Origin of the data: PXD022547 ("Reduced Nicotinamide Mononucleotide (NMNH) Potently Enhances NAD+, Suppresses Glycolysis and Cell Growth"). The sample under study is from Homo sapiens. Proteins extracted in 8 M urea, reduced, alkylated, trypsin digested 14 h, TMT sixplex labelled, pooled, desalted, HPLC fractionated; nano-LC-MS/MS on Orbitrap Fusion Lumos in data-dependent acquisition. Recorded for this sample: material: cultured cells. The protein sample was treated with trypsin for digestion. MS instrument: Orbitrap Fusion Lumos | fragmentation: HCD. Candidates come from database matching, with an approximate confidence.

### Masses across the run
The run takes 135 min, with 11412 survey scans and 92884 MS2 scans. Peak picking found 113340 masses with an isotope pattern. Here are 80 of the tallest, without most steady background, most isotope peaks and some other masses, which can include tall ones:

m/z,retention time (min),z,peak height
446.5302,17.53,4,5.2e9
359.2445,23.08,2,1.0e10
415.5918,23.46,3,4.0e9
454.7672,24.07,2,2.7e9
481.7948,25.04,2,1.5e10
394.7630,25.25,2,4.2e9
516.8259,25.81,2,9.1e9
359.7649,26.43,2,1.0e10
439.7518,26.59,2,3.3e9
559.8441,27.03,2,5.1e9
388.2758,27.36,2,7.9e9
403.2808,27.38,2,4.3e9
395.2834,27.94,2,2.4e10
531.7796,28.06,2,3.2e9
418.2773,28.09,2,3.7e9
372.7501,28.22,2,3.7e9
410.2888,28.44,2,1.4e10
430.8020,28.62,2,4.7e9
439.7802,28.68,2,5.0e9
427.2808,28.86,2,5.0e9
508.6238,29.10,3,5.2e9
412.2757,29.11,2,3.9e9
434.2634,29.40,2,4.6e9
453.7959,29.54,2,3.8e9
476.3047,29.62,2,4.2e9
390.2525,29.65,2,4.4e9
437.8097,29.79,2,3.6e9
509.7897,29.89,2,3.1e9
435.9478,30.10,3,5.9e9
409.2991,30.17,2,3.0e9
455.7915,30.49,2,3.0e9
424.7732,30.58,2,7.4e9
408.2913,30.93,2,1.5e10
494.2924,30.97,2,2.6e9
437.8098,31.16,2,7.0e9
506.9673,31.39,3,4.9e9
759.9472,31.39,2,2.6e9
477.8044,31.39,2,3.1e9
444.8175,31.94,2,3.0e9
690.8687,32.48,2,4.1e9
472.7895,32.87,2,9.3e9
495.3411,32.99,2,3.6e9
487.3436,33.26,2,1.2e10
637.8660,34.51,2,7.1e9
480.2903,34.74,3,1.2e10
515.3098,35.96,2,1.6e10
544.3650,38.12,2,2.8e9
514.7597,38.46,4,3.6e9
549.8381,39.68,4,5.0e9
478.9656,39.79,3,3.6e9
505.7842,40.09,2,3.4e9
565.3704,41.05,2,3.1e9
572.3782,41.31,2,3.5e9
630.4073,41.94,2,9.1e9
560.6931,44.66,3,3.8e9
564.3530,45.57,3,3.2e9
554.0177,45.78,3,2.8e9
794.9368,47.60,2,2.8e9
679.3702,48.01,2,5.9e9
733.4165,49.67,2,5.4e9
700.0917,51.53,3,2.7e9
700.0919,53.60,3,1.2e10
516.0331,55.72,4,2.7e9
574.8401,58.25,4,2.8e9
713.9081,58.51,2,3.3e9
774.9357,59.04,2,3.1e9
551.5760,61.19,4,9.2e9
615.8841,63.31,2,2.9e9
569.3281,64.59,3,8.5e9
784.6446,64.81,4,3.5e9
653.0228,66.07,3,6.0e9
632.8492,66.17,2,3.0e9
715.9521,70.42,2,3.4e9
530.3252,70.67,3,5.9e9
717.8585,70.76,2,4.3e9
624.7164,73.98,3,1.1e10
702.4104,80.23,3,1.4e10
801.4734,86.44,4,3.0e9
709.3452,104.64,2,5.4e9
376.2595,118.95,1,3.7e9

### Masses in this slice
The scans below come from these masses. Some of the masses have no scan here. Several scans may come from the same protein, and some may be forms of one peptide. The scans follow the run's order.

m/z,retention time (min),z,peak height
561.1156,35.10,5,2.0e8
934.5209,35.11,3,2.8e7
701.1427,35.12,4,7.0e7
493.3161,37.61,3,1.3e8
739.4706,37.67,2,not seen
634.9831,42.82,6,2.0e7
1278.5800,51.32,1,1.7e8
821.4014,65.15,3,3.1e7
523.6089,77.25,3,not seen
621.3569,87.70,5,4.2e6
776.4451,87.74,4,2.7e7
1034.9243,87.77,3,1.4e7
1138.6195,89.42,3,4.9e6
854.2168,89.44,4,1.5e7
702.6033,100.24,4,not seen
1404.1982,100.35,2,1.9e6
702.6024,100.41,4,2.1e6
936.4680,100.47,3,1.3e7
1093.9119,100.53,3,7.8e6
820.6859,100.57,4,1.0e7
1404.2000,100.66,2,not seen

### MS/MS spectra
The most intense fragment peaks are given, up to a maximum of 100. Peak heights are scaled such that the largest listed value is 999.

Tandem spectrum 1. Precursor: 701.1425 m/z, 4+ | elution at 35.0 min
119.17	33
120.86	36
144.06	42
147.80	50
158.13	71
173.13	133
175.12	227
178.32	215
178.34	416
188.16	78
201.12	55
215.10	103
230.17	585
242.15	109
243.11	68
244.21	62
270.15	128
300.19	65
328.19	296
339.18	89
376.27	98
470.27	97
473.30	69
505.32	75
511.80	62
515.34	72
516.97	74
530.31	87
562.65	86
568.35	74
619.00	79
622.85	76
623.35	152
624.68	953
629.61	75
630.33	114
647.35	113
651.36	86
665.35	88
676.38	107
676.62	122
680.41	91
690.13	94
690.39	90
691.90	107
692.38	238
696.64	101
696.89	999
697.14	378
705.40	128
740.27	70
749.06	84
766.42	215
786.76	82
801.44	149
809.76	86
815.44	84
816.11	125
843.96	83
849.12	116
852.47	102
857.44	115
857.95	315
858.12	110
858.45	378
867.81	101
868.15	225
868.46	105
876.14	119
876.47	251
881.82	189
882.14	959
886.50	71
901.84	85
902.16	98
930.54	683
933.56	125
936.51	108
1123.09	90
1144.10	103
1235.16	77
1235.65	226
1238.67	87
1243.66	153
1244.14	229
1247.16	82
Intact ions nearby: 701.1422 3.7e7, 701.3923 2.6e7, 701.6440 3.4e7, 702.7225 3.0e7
Best candidate: VTSLGK[+229.1629]DWHRPC[+57.0215]LK[+229.1629]C[+57.0215]EK[+229.1629] (99%)
What each peak is:
376.27 y1 +K[+229.1629]
505.32 y2 +E
665.35 y3 +C[+57.0215]
511.80 y4²⁺ +K[+229.1629]
568.35 y5²⁺ +L
696.89 y7²⁺ +PC[+57.0215]
516.97 y8³⁺ +R
562.65 y9³⁺ +H
936.51 y10²⁺ +W
624.68 y10³⁺
867.81 y15³⁺
676.38 y16⁴⁺ +T
201.12 b2 +VT
930.54 b7
705.40 b10²⁺ +WHR
766.42 b15³⁺
270.15 b3-H2O
173.13 a2
696.64 p-H2O⁴⁺
530.31 internal GK[+229.1629]D
230.17 whole tag
868.15 y15³⁺+i

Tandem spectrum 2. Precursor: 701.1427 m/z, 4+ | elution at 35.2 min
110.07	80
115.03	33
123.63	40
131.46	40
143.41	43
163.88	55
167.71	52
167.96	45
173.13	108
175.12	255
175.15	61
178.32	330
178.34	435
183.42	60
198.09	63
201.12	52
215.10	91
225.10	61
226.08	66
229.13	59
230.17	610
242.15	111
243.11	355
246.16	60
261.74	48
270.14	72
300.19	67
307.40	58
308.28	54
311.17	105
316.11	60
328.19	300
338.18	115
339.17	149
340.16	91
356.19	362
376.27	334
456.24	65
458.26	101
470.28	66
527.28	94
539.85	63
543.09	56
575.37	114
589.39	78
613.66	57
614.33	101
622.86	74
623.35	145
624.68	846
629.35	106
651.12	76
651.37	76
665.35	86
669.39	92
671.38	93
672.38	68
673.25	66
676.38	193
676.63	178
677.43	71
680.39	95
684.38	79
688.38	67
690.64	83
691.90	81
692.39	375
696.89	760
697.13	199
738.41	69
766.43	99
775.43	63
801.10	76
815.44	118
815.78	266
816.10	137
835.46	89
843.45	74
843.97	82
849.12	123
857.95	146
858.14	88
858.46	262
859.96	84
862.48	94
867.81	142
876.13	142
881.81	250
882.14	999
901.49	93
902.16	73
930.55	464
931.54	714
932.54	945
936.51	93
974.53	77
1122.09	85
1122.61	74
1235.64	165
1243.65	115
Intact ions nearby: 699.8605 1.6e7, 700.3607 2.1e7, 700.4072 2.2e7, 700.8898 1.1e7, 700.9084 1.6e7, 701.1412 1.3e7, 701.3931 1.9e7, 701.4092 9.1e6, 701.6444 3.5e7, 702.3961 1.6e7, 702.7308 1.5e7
Same precursor as scan 1 and at about the same time. Shared peaks include scan 1's b15³⁺, y1, y3, y7²⁺, y10²⁺, y10³⁺, y15³⁺ and y16⁴⁺.
Best candidate: VTSLGK[+229.1629]DWHRPC[+57.0215]LK[+229.1629]C[+57.0215]EK[+229.1629] (99%)
What each peak is:
376.27 y1 +K[+229.1629]
665.35 y3 +C[+57.0215]E
696.89 y7²⁺
843.45 y9²⁺ +HR
936.51 y10²⁺ +W
624.68 y10³⁺
801.10 y13³⁺ +GK[+229.1629]D
629.35 y14⁴⁺ +L
867.81 y15³⁺ +S
901.49 y16³⁺ +T
676.38 y16⁴⁺
201.12 b2 +VT
458.26 b5 +SLG
930.55 b7 +K[+229.1629]D
766.43 b15³⁺
688.38 y7-NH3²⁺
270.14 b3-H2O
173.13 a2
110.07 immonium H
230.17 whole tag
676.63 y16⁴⁺+i

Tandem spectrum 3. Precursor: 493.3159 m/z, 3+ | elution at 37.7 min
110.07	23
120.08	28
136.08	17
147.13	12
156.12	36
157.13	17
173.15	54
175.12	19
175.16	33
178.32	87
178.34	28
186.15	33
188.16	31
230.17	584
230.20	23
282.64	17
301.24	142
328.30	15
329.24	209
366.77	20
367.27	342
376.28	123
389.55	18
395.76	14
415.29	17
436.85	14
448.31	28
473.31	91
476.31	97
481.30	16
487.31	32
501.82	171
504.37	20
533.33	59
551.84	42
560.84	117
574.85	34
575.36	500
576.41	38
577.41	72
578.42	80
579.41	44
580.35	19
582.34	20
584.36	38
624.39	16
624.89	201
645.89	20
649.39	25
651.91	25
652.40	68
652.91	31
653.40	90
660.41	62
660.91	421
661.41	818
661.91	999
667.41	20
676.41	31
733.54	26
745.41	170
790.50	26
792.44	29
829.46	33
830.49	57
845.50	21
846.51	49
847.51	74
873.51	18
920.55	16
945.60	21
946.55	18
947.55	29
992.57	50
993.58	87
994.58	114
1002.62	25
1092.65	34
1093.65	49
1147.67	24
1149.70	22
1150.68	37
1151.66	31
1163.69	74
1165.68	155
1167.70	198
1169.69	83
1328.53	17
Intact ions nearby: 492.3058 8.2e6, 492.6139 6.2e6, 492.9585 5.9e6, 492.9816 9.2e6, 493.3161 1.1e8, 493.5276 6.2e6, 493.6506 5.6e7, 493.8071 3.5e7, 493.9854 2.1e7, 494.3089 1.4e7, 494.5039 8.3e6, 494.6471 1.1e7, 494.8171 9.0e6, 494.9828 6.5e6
Best candidate: [+229.1629]-VFGPDK[+229.1629]K[+229.1629] (90%)
What each peak is:
376.28 y1 +K[+229.1629]
733.54 y2 +K[+229.1629]
367.27 y2²⁺
945.60 y4 +PD
473.31 y4²⁺
501.82 y5²⁺ +G
1149.70 y6 +F
575.36 y6²⁺
329.24 b1 +[+229.1629]-V
476.31 b2 +F
533.33 b3 +G
745.41 b5 +PD
551.84 b6²⁺ +K[+229.1629]
301.24 a1
448.31 a2
487.31 p-H2O³⁺
120.08 immonium F
230.17 whole tag

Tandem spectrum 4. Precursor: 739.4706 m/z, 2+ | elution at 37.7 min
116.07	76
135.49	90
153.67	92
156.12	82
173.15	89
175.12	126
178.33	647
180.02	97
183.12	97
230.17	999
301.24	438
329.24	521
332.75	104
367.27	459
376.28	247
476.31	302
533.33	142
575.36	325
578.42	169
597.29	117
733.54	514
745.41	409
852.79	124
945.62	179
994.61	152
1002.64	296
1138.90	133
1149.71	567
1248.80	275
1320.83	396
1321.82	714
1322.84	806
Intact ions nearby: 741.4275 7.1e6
Same neutral mass as scan 3, at another charge and at about the same time. The peaks in common include that scan's b2, b3, b5, y1, y2, y4, y6 and y6²⁺.
Best candidate: [+229.1629]-VFGPDK[+229.1629]K[+229.1629] (98%)
What each peak is:
376.28 y1 +K[+229.1629]
733.54 y2 +K[+229.1629]
945.62 y4 +PD
1002.64 y5 +G
1149.71 y6 +F
575.36 y6²⁺
329.24 b1 +[+229.1629]-V
476.31 b2 +F
533.33 b3 +G
745.41 b5 +PD
301.24 a1
230.17 whole tag

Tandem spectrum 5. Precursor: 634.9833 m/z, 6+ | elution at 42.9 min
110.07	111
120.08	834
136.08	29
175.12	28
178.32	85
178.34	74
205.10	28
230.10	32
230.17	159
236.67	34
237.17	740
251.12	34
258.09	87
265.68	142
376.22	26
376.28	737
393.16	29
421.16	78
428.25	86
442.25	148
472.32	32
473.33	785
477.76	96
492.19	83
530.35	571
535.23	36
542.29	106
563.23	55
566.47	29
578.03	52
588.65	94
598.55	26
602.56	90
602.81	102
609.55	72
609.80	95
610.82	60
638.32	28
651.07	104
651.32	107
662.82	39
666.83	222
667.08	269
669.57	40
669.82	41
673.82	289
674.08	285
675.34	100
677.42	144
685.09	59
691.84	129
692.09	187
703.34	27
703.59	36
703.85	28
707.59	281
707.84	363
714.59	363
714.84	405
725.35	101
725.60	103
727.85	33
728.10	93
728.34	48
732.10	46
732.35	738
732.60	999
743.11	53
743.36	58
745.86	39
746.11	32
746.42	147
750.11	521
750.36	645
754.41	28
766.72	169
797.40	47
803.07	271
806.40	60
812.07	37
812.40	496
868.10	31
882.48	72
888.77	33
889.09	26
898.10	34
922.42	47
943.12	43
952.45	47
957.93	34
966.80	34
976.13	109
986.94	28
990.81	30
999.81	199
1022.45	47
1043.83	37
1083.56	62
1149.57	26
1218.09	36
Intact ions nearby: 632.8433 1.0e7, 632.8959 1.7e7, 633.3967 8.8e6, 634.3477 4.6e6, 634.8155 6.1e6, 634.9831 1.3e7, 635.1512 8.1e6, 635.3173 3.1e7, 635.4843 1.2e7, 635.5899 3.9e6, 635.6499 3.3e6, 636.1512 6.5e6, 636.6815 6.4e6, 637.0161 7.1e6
Best candidate: [+229.1629]-TLTSGGHAEHEGK[+229.1629]PYC[+57.0215]NHPC[+57.0215]YAAMFGPK[+229.1629] (99%)
What each peak is:
376.28 y1 +K[+229.1629]
473.33 y2 +P
237.17 y2²⁺
530.35 y3 +G
265.68 y3²⁺
677.42 y4 +F
746.42 b6
442.25 b7²⁺ +H
477.76 b8²⁺ +A
1083.56 b9 +E
542.29 b9²⁺
610.82 b10²⁺ +H
675.34 b11²⁺ +E
703.85 b12²⁺ +G
882.48 b13²⁺ +K[+229.1629]
588.65 b13³⁺
1149.57 b17²⁺
766.72 b17³⁺
1218.09 b18²⁺ +H
812.40 b18³⁺
898.10 b20³⁺ +PC[+57.0215]
952.45 b21³⁺ +Y
976.13 b22³⁺ +A
999.81 b23³⁺ +A
745.86 y11-NH3²⁺
205.10 internal FG
230.10 internal PC[+57.0215]-CO
258.09 internal PC[+57.0215]
421.16 internal PYC[+57.0215]
492.19 internal PC[+57.0215]YA
563.23 internal PC[+57.0215]YAA
110.07 immonium H
120.08 immonium F
136.08 immonium Y
230.17 whole tag

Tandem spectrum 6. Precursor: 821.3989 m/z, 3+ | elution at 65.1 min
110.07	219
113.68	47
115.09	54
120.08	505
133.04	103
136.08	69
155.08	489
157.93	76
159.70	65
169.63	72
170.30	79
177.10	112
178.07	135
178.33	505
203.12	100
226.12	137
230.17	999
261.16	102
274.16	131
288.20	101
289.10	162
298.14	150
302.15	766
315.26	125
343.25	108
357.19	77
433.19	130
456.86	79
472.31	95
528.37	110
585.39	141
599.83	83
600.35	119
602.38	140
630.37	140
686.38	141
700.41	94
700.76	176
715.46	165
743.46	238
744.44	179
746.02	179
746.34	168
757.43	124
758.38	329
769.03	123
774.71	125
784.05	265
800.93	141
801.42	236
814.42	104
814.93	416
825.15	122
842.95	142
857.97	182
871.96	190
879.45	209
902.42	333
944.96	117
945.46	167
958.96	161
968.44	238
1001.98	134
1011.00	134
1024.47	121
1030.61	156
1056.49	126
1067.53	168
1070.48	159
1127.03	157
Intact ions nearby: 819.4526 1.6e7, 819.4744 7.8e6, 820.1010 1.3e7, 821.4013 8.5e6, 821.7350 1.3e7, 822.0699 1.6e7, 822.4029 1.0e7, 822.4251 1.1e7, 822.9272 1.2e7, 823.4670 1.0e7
Best candidate: no confident match

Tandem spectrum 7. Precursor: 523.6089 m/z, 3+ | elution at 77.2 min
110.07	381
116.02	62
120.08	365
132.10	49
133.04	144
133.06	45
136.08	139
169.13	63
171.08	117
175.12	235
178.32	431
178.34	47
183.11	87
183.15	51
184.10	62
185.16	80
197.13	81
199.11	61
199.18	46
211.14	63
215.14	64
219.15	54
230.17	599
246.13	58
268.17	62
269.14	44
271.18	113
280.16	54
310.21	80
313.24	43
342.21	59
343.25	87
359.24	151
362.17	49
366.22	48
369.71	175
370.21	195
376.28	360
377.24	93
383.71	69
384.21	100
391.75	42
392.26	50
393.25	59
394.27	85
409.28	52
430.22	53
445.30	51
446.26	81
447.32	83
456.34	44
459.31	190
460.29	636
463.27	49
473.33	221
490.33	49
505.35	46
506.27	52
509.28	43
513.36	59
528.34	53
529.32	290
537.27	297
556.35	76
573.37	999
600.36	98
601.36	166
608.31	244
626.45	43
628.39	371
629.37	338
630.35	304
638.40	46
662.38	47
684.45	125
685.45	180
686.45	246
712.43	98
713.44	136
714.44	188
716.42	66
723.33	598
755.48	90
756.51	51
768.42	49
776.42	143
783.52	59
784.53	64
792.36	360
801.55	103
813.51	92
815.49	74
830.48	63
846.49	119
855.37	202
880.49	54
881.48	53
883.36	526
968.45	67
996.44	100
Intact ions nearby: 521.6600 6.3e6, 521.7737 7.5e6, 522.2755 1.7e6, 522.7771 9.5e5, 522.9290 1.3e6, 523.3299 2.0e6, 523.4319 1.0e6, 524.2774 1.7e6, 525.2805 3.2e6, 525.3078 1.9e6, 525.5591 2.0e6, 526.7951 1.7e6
Best candidate: [+229.1629]-FC[+57.0215]ADC[+57.0215]IITALR (99%)
What each peak is:
175.12 y1 +R
359.24 y3 +AL
460.29 y4 +T
573.37 y5 +I
686.45 y6 +I
846.49 y7 +C[+57.0215]
377.24 b1 +[+229.1629]-F
537.27 b2 +C[+57.0215]
608.31 b3 +A
723.33 b4 +D
883.36 b5 +C[+57.0215]
996.44 b6 +I
271.18 y2-NH3
342.21 y3-NH3
556.35 y5-NH3
509.28 a2
855.37 a5
968.45 a6
120.08 immonium F
133.04 immonium C(cam)
230.17 whole tag

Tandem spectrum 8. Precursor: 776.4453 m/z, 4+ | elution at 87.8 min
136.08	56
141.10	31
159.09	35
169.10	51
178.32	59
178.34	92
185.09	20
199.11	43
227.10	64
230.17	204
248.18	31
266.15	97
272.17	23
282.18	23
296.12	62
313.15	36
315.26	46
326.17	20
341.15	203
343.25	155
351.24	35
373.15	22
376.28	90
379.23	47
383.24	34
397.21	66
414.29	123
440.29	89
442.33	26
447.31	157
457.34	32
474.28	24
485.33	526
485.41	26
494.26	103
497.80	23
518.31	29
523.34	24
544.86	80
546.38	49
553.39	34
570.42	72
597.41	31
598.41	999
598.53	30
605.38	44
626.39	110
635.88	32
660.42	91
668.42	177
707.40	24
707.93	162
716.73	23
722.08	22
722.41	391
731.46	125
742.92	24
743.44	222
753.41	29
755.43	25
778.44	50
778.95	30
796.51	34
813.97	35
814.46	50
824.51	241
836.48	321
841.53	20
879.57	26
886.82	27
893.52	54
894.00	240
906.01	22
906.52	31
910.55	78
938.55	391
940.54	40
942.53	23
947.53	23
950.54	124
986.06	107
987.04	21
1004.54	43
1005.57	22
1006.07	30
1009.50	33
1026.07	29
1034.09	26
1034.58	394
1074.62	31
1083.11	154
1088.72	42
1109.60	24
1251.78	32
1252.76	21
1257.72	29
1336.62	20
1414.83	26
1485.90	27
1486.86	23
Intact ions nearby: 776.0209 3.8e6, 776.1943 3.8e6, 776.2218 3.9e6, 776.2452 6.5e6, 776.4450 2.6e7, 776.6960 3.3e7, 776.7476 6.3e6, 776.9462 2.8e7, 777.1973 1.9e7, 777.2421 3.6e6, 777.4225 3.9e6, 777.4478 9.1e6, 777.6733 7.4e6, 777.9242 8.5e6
Best candidate: [+229.1629]-LAALPENPPAIDWAYYK[+229.1629]ANVAK[+229.1629] (99%)
What each peak is:
376.28 y1 +K[+229.1629]
447.31 y2 +A
546.38 y3 +V
660.42 y4 +N
731.46 y5 +A
1088.72 y6 +K[+229.1629]
544.86 y6²⁺
1251.78 y7 +Y
626.39 y7²⁺
1414.83 y8 +Y
707.93 y8²⁺
1485.90 y9 +A
743.44 y9²⁺
836.48 y10²⁺ +W
894.00 y11²⁺ +D
950.54 y12²⁺ +I
986.06 y13²⁺ +A
1034.58 y14²⁺ +P
1083.11 y15²⁺ +P
722.41 y15³⁺
343.25 b1 +[+229.1629]-L
414.29 b2 +A
485.33 b3 +A
598.41 b4 +L
824.51 b6 +PE
938.55 b7 +N
1026.07 y14-NH3²⁺
315.26 a1
457.34 a3
570.42 a4
796.51 a6
910.55 a7
141.10 internal PA-CO
169.10 internal PA
199.11 internal PE-CO
227.10 internal PE
266.15 internal PPA
282.18 internal ALP
341.15 internal PEN
373.15 internal DWA
379.23 internal PPAI
397.21 internal PAID
494.26 internal PPAID
755.43 internal AYYK[+229.1629]
136.08 immonium Y
159.09 immonium W
230.17 whole tag

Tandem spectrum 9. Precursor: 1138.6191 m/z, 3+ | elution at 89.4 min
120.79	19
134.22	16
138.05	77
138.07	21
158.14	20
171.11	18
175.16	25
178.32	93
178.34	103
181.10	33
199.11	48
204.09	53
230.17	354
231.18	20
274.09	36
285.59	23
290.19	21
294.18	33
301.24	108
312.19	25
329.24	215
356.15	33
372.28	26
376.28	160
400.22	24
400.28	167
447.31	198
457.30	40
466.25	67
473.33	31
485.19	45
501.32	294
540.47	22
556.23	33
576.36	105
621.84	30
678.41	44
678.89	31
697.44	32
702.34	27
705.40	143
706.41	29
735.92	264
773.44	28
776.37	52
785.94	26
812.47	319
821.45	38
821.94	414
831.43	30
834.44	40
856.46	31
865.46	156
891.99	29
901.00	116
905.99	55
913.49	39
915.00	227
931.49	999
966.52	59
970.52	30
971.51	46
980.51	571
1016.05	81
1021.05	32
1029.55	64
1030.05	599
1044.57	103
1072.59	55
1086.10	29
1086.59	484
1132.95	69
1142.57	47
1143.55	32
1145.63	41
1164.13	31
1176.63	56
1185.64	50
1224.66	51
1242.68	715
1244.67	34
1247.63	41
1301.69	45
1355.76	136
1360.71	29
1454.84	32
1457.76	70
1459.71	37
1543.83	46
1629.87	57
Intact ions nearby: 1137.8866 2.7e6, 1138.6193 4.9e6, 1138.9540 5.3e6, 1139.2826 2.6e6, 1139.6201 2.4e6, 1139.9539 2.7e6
Best candidate: [+229.1629]-VATPVDWK[+229.1629]DGDSVMVLPTIPEEEAK[+229.1629] (99%)
What each peak is:
376.28 y1 +K[+229.1629]
447.31 y2 +A
576.36 y3 +E
705.40 y4 +E
834.44 y5 +E
931.49 y6 +P
466.25 y6²⁺
1044.57 y7 +I
1145.63 y8 +T
1242.68 y9 +P
621.84 y9²⁺
1355.76 y10 +L
1454.84 y11 +V
1301.69 y19²⁺
329.24 b1 +[+229.1629]-V
400.28 b2 +A
501.32 b3 +T
697.44 b5 +PV
812.47 b6 +D
678.41 b8²⁺ +WK[+229.1629]
735.92 b9²⁺ +D
821.94 b11²⁺ +GD
865.46 b12²⁺ +S
915.00 b13²⁺ +V
980.51 b14²⁺ +M
1030.05 b15²⁺ +V
1086.59 b16²⁺ +L
1185.64 b18²⁺ +PT
913.49 y6-H2O
1224.66 y9-H2O
856.46 b12-H2O²⁺
905.99 b13-H2O²⁺
971.51 b14-H2O²⁺
1021.05 b15-H2O²⁺
1176.63 b18-H2O²⁺
301.24 a1
372.28 a2
473.33 a3
1132.95 p-NH3³⁺
171.11 internal TP-CO
181.10 internal TP-H2O
199.11 internal TP
294.18 internal LPT-H2O
312.19 internal LPT
356.15 internal PEE
485.19 internal PEEE
556.23 internal PEEEA
970.52 internal PVDWK[+229.1629]D
230.17 whole tag
231.18 whole tag+i

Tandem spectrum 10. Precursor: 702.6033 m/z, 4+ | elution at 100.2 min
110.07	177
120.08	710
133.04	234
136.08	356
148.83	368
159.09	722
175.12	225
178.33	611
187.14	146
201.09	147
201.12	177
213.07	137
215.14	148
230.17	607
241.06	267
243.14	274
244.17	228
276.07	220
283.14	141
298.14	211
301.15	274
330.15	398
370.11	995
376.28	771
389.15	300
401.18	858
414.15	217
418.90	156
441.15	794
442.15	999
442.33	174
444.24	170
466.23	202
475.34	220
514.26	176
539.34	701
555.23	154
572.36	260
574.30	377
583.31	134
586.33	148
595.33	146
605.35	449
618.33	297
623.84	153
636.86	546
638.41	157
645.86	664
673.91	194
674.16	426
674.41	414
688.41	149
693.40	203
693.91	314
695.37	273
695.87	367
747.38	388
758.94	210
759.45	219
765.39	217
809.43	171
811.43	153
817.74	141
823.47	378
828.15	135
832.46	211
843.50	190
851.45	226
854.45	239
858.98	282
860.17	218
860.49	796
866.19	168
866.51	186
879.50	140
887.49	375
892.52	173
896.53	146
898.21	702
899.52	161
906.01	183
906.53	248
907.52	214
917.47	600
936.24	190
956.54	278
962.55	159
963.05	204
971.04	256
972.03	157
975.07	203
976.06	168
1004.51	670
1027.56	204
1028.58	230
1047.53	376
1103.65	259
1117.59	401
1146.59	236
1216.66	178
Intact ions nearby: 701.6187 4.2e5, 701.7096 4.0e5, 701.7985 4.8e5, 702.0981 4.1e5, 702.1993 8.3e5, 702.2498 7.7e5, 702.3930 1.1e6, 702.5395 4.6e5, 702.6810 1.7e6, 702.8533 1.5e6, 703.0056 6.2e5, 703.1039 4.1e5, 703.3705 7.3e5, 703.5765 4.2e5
Best candidate: [+229.1629]-TLQEWC[+57.0215]VGC[+57.0215]EVVLSGIEEQVSR (90%)
What each peak is:
175.12 y1 +R
618.33 y5
747.38 y6 +E
917.47 y8 +GI
1004.51 y9 +S
1117.59 y10 +L
1216.66 y11 +V
572.36 b3 +[+229.1629]-TLQ
887.49 b5 +EW
1047.53 b6 +C[+57.0215]
1146.59 b7 +V
301.15 y5-NH3²⁺
133.04 immonium C(cam)
159.09 immonium W
230.17 whole tag

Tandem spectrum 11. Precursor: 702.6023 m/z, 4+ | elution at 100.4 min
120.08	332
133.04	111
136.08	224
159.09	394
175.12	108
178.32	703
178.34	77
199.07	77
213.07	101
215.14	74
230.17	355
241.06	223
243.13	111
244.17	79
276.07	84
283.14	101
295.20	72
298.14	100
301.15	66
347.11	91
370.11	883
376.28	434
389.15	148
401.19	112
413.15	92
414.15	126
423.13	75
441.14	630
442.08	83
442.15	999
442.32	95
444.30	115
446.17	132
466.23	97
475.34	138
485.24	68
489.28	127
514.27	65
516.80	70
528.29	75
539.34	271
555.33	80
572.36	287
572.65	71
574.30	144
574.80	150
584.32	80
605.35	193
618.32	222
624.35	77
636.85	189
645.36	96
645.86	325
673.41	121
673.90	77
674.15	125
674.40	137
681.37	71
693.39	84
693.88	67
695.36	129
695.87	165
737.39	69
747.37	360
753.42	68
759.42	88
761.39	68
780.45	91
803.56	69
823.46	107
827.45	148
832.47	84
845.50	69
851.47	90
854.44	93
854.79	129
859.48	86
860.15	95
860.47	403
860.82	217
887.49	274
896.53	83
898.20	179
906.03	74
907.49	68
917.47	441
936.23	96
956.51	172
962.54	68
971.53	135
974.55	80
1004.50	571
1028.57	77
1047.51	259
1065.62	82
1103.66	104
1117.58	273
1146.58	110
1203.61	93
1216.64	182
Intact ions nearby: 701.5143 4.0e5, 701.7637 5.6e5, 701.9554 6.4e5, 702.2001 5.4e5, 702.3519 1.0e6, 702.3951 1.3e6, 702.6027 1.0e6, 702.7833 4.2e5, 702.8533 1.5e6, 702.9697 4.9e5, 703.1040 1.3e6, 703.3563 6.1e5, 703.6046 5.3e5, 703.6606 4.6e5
The same precursor as scan 10 and at about the same time. Recurring here: scan 10's b7, y1, y5, y6, y8, y9, y10 and y11.
Best candidate: [+229.1629]-TLQEWC[+57.0215]VGC[+57.0215]EVVLSGIEEQVSR (99%)
What each peak is:
175.12 y1 +R
489.28 y4 +QVS
618.32 y5 +E
747.37 y6 +E
917.47 y8 +GI
1004.50 y9 +S
1117.58 y10 +L
1216.64 y11 +V
444.30 b2 +[+229.1629]-TL
572.36 b3 +Q
887.49 b5 +EW
1047.51 b6 +C[+57.0215]
1146.58 b7 +V
1203.61 b8 +G
301.15 y5-NH3²⁺
555.33 b3-NH3
389.15 internal C[+57.0215]EV
446.17 internal VGC[+57.0215]E
133.04 immonium C(cam)
159.09 immonium W
230.17 whole tag

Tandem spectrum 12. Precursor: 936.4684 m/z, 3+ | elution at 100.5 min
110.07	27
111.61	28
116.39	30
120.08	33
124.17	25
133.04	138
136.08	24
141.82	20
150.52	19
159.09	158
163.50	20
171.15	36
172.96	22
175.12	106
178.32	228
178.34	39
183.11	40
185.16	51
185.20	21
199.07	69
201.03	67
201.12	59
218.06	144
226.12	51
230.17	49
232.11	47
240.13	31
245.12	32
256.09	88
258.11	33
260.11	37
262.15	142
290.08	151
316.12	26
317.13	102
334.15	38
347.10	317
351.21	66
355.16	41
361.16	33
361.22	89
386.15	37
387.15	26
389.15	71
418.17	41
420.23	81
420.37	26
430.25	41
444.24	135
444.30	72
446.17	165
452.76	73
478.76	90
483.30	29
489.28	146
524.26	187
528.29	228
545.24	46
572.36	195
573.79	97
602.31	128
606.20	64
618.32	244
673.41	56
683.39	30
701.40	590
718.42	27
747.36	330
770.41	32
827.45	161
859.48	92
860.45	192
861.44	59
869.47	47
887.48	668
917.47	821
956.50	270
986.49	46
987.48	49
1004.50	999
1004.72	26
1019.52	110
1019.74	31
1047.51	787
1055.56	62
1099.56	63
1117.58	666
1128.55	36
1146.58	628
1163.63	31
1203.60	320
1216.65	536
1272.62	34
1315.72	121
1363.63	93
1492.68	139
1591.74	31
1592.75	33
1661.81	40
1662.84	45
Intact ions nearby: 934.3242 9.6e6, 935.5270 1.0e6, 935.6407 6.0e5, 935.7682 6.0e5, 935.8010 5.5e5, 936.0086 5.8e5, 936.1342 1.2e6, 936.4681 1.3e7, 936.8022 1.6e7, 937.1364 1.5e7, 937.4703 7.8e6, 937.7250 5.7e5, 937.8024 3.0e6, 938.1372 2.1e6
The same neutral mass as scan 10, in a different charge state and at about the same time. The peaks in common include scan 10's b6, b7, y1, y5, y8, y9, y10 and y11.
Best candidate: [+229.1629]-TLQEWC[+57.0215]VGC[+57.0215]EVVLSGIEEQVSR (99%)
What each peak is:
175.12 y1 +R
262.15 y2 +S
361.22 y3 +V
489.28 y4 +Q
618.32 y5 +E
747.36 y6 +E
860.45 y7 +I
917.47 y8 +G
1004.50 y9 +S
1117.58 y10 +L
1216.65 y11 +V
1315.72 y12 +V
1661.81 y15 +GC[+57.0215]E
444.30 b2 +[+229.1629]-TL
572.36 b3 +Q
701.40 b4 +E
887.48 b5 +W
1047.51 b6 +C[+57.0215]
1146.58 b7 +V
1203.60 b8 +G
1363.63 b9 +C[+57.0215]
1492.68 b10 +E
1591.74 b11 +V
245.12 y2-NH3
986.49 y9-H2O
987.48 y9-NH3
683.39 b4-H2O
869.47 b5-H2O
673.41 a4
859.48 a5
1019.52 a6
183.11 internal LS-H2O
201.12 internal LS
218.06 internal GC[+57.0215]
232.11 internal C[+57.0215]V-CO
258.11 internal QE
260.11 internal C[+57.0215]V
290.08 internal C[+57.0215]E
317.13 internal C[+57.0215]VG
347.10 internal GC[+57.0215]E
387.15 internal EEQ
389.15 internal C[+57.0215]EV
446.17 internal VGC[+57.0215]E
133.04 immonium C(cam)
159.09 immonium W
230.17 whole tag
1592.75 b11+i

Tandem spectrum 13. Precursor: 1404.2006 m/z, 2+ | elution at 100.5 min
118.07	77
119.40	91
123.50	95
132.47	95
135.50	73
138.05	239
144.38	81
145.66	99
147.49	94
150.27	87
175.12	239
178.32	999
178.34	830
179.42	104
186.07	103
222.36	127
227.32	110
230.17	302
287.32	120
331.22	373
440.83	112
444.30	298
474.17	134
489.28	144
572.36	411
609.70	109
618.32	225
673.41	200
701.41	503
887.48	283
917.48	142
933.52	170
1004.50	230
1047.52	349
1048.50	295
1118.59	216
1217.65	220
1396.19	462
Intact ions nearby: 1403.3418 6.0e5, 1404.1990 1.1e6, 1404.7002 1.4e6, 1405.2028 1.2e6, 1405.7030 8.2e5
Same neutral mass as scan 10, at another charge and at about the same time. The peaks in common include scan 10's b3, b5, b6, y1, y5, y8 and y9.
Best candidate: [+229.1629]-TLQEWC[+57.0215]VGC[+57.0215]EVVLSGIEEQVSR (99%)
What each peak is:
175.12 y1 +R
489.28 y4 +QVS
618.32 y5 +E
917.48 y8 +GIE
1004.50 y9 +S
331.22 b1 +[+229.1629]-T
444.30 b2 +L
572.36 b3 +Q
701.41 b4 +E
887.48 b5 +W
1047.52 b6 +C[+57.0215]
673.41 a4
230.17 whole tag

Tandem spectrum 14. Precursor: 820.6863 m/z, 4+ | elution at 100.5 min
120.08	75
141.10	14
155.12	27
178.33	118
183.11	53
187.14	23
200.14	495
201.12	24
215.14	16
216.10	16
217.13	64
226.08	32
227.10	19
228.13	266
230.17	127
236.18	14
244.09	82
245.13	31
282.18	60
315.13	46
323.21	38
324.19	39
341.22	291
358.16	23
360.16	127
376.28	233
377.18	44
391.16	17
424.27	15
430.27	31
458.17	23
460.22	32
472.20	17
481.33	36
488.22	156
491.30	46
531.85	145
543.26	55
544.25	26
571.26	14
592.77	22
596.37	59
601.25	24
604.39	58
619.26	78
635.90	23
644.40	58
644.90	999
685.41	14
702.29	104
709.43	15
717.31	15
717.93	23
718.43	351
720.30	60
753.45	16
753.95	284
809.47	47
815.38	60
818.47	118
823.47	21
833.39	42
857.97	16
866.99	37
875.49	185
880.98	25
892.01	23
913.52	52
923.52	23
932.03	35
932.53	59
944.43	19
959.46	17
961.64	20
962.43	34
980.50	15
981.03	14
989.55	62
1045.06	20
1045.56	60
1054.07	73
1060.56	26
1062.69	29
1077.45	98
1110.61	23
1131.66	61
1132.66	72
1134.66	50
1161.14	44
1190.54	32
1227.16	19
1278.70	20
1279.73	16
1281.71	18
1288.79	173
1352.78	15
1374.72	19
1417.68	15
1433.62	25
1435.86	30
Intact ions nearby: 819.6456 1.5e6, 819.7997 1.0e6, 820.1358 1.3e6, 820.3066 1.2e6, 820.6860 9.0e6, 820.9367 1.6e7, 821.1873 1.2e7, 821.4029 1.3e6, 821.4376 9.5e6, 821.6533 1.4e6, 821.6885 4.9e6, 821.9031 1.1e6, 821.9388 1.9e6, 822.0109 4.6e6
Best candidate: NLIPFDQMTIEDLNEAFPETK[+229.1629]LDK[+229.1629] (99%)
What each peak is:
376.28 y1 +K[+229.1629]
491.30 y2 +D
604.39 y3 +L
961.64 y4 +K[+229.1629]
481.33 y4²⁺
1062.69 y5 +T
531.85 y5²⁺
596.37 y6²⁺ +E
1288.79 y7 +P
644.90 y7²⁺
430.27 y7³⁺
1435.86 y8 +F
718.43 y8²⁺
753.95 y9²⁺ +A
818.47 y10²⁺ +E
875.49 y11²⁺ +N
932.03 y12²⁺ +L
989.55 y13²⁺ +D
1054.07 y14²⁺ +E
1110.61 y15²⁺ +I
1161.14 y16²⁺ +T
228.13 b2 +NL
341.22 b3 +I
1417.68 b12
635.90 y7-H2O²⁺
709.43 y8-H2O²⁺
809.47 y10-H2O²⁺
866.99 y11-NH3²⁺
923.52 y12-NH3²⁺
981.03 y13-NH3²⁺
1045.06 y14-H2O²⁺
1045.56 y14-NH3²⁺
323.21 b3-H2O
324.19 b3-NH3
200.14 a2
187.14 internal TI-CO
215.14 internal TI
216.10 internal DQ-CO
217.13 internal PF-CO
227.10 internal PE
244.09 internal DQ
245.13 internal PF
315.13 internal NEA
358.16 internal IED
360.16 internal PFD
391.16 internal FDQ
488.22 internal PFDQ
619.26 internal PFDQM
685.41 internal PETK[+229.1629]
720.30 internal PFDQMT
913.52 internal PETK[+229.1629]LD
120.08 immonium F
230.17 whole tag
932.53 y12²⁺+i

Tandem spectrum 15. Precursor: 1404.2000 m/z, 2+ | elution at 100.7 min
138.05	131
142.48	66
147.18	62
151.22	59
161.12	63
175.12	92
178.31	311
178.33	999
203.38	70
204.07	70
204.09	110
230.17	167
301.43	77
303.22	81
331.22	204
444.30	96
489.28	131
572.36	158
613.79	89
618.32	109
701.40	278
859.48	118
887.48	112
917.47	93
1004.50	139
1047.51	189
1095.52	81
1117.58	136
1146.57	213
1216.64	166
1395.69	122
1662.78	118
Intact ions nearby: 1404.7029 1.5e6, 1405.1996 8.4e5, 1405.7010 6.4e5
Same precursor as scan 13 and at about the same time. Shared peaks include that scan's b4, b5, b6, y1, y4, y5, y8 and y9.
Best candidate: [+229.1629]-TLQEWC[+57.0215]VGC[+57.0215]EVVLSGIEEQVSR (99%)
What each peak is:
175.12 y1 +R
489.28 y4 +QVS
618.32 y5 +E
917.47 y8 +GIE
1004.50 y9 +S
1117.58 y10 +L
1216.64 y11 +V
331.22 b1 +[+229.1629]-T
444.30 b2 +L
572.36 b3 +Q
701.40 b4 +E
887.48 b5 +W
1047.51 b6 +C[+57.0215]
1146.57 b7 +V
303.22 a1
859.48 a5
1395.69 p-NH3²⁺
230.17 whole tag

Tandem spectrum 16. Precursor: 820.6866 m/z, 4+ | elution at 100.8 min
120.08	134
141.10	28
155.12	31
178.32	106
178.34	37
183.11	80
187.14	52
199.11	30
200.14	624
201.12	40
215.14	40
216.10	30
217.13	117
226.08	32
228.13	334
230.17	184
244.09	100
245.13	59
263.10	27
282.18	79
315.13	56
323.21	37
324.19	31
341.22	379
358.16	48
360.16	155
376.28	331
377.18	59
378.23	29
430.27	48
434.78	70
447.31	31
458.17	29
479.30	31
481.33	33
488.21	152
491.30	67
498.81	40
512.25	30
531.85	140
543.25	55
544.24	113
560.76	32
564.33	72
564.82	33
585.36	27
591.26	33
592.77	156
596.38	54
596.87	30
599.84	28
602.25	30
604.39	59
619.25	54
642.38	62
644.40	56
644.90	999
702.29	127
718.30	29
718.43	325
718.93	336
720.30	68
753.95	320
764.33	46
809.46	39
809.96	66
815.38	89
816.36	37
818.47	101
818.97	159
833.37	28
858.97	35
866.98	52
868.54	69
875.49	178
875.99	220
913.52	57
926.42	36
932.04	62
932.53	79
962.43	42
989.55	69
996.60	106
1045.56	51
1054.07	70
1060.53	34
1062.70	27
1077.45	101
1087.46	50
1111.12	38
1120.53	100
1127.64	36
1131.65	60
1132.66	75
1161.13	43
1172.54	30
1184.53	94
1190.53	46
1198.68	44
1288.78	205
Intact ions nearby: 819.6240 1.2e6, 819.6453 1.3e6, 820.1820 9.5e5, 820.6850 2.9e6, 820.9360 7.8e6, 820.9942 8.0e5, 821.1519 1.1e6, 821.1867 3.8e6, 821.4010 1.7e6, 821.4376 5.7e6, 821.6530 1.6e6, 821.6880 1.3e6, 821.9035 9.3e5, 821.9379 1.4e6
Same precursor as scan 14 and at about the same time. Shared peaks include that scan's y8²⁺, y9²⁺, y10²⁺, y11²⁺, y12²⁺, y13²⁺, y14²⁺ and y16²⁺.
Best candidate: NLIPFDQMTIEDLNEAFPETK[+229.1629]LDK[+229.1629] (99%)
What each peak is:
376.28 y1 +K[+229.1629]
491.30 y2 +D
604.39 y3 +L
481.33 y4²⁺ +K[+229.1629]
1062.70 y5 +T
531.85 y5²⁺
596.38 y6²⁺ +E
1288.78 y7 +P
644.90 y7²⁺
430.27 y7³⁺
718.43 y8²⁺ +F
479.30 y8³⁺
753.95 y9²⁺ +A
818.47 y10²⁺ +E
875.49 y11²⁺ +N
932.04 y12²⁺ +L
989.55 y13²⁺ +D
1054.07 y14²⁺ +E
1161.13 y16²⁺ +TI
228.13 b2 +NL
341.22 b3 +I
1060.53 b9
809.46 y10-H2O²⁺
809.96 y10-NH3²⁺
866.98 y11-NH3²⁺
1045.56 y14-NH3²⁺
323.21 b3-H2O
324.19 b3-NH3
200.14 a2
187.14 internal TI-CO
215.14 internal TI
216.10 internal DQ-CO
217.13 internal PF-CO
244.09 internal DQ
245.13 internal PF
263.10 internal FD
315.13 internal NEA
358.16 internal IED
360.16 internal PFD
488.21 internal PFDQ
619.25 internal PFDQM
720.30 internal PFDQMT
913.52 internal PETK[+229.1629]LD
120.08 immonium F
230.17 whole tag
718.93 y8²⁺+i
818.97 y10²⁺+i
875.99 y11²⁺+i

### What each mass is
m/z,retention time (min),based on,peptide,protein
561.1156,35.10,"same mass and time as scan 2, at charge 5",VTSLGK[+229.1629]DWHRPC[+57.0215]LK[+229.1629]C[+57.0215]EK[+229.1629],CRIP1
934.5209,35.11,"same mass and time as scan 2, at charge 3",VTSLGK[+229.1629]DWHRPC[+57.0215]LK[+229.1629]C[+57.0215]EK[+229.1629],CRIP1
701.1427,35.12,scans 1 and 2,VTSLGK[+229.1629]DWHRPC[+57.0215]LK[+229.1629]C[+57.0215]EK[+229.1629],CRIP1
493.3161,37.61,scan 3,[+229.1629]-VFGPDK[+229.1629]K[+229.1629],PRDX6
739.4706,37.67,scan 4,[+229.1629]-VFGPDK[+229.1629]K[+229.1629],PRDX6
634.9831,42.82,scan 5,[+229.1629]-TLTSGGHAEHEGK[+229.1629]PYC[+57.0215]NHPC[+57.0215]YAAMFGPK[+229.1629],CRIP1
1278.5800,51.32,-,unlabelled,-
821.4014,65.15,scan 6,unlabelled,-
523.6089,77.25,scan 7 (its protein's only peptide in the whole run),[+229.1629]-FC[+57.0215]ADC[+57.0215]IITALR,RNF2 (rests on one peptide)
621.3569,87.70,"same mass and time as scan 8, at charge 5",[+229.1629]-LAALPENPPAIDWAYYK[+229.1629]ANVAK[+229.1629],ATP5PD
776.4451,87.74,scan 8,[+229.1629]-LAALPENPPAIDWAYYK[+229.1629]ANVAK[+229.1629],ATP5PD
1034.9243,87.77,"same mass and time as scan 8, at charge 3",[+229.1629]-LAALPENPPAIDWAYYK[+229.1629]ANVAK[+229.1629],ATP5PD
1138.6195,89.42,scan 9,[+229.1629]-VATPVDWK[+229.1629]DGDSVMVLPTIPEEEAK[+229.1629],PRDX6
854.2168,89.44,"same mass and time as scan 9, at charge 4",[+229.1629]-VATPVDWK[+229.1629]DGDSVMVLPTIPEEEAK[+229.1629],PRDX6
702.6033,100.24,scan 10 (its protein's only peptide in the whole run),[+229.1629]-TLQEWC[+57.0215]VGC[+57.0215]EVVLSGIEEQVSR,COPS7A (rests on one peptide)
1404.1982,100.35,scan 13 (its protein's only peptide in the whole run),[+229.1629]-TLQEWC[+57.0215]VGC[+57.0215]EVVLSGIEEQVSR,COPS7A (rests on one peptide)
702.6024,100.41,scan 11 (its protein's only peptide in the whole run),[+229.1629]-TLQEWC[+57.0215]VGC[+57.0215]EVVLSGIEEQVSR,COPS7A (rests on one peptide)
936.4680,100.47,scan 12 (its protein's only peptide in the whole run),[+229.1629]-TLQEWC[+57.0215]VGC[+57.0215]EVVLSGIEEQVSR,COPS7A (rests on one peptide)
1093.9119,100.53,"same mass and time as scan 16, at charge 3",NLIPFDQMTIEDLNEAFPETK[+229.1629]LDK[+229.1629],ATP5PD
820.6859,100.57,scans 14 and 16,NLIPFDQMTIEDLNEAFPETK[+229.1629]LDK[+229.1629],ATP5PD
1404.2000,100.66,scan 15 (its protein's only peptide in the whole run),[+229.1629]-TLQEWC[+57.0215]VGC[+57.0215]EVVLSGIEEQVSR,COPS7A (rests on one peptide)

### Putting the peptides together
- Scans 1, 2 and 5: 2 peptides of Cysteine-rich protein 1 (CRIP1, P50238). These scans cover residues 17-33 and 37-64 of its 77 residues.
- Scans 3, 4 and 9: 2 peptides of Peroxiredoxin-6 (PRDX6, P30041). These scans cover residues 136-142 and 175-199 of its 224 residues.
- Scans 8, 14 and 16: 2 peptides of ATP synthase peripheral stalk subunit d, mitochondrial (ATP5PD, O75947). These scans cover residues 42-63 and 124-147 of its 161 residues.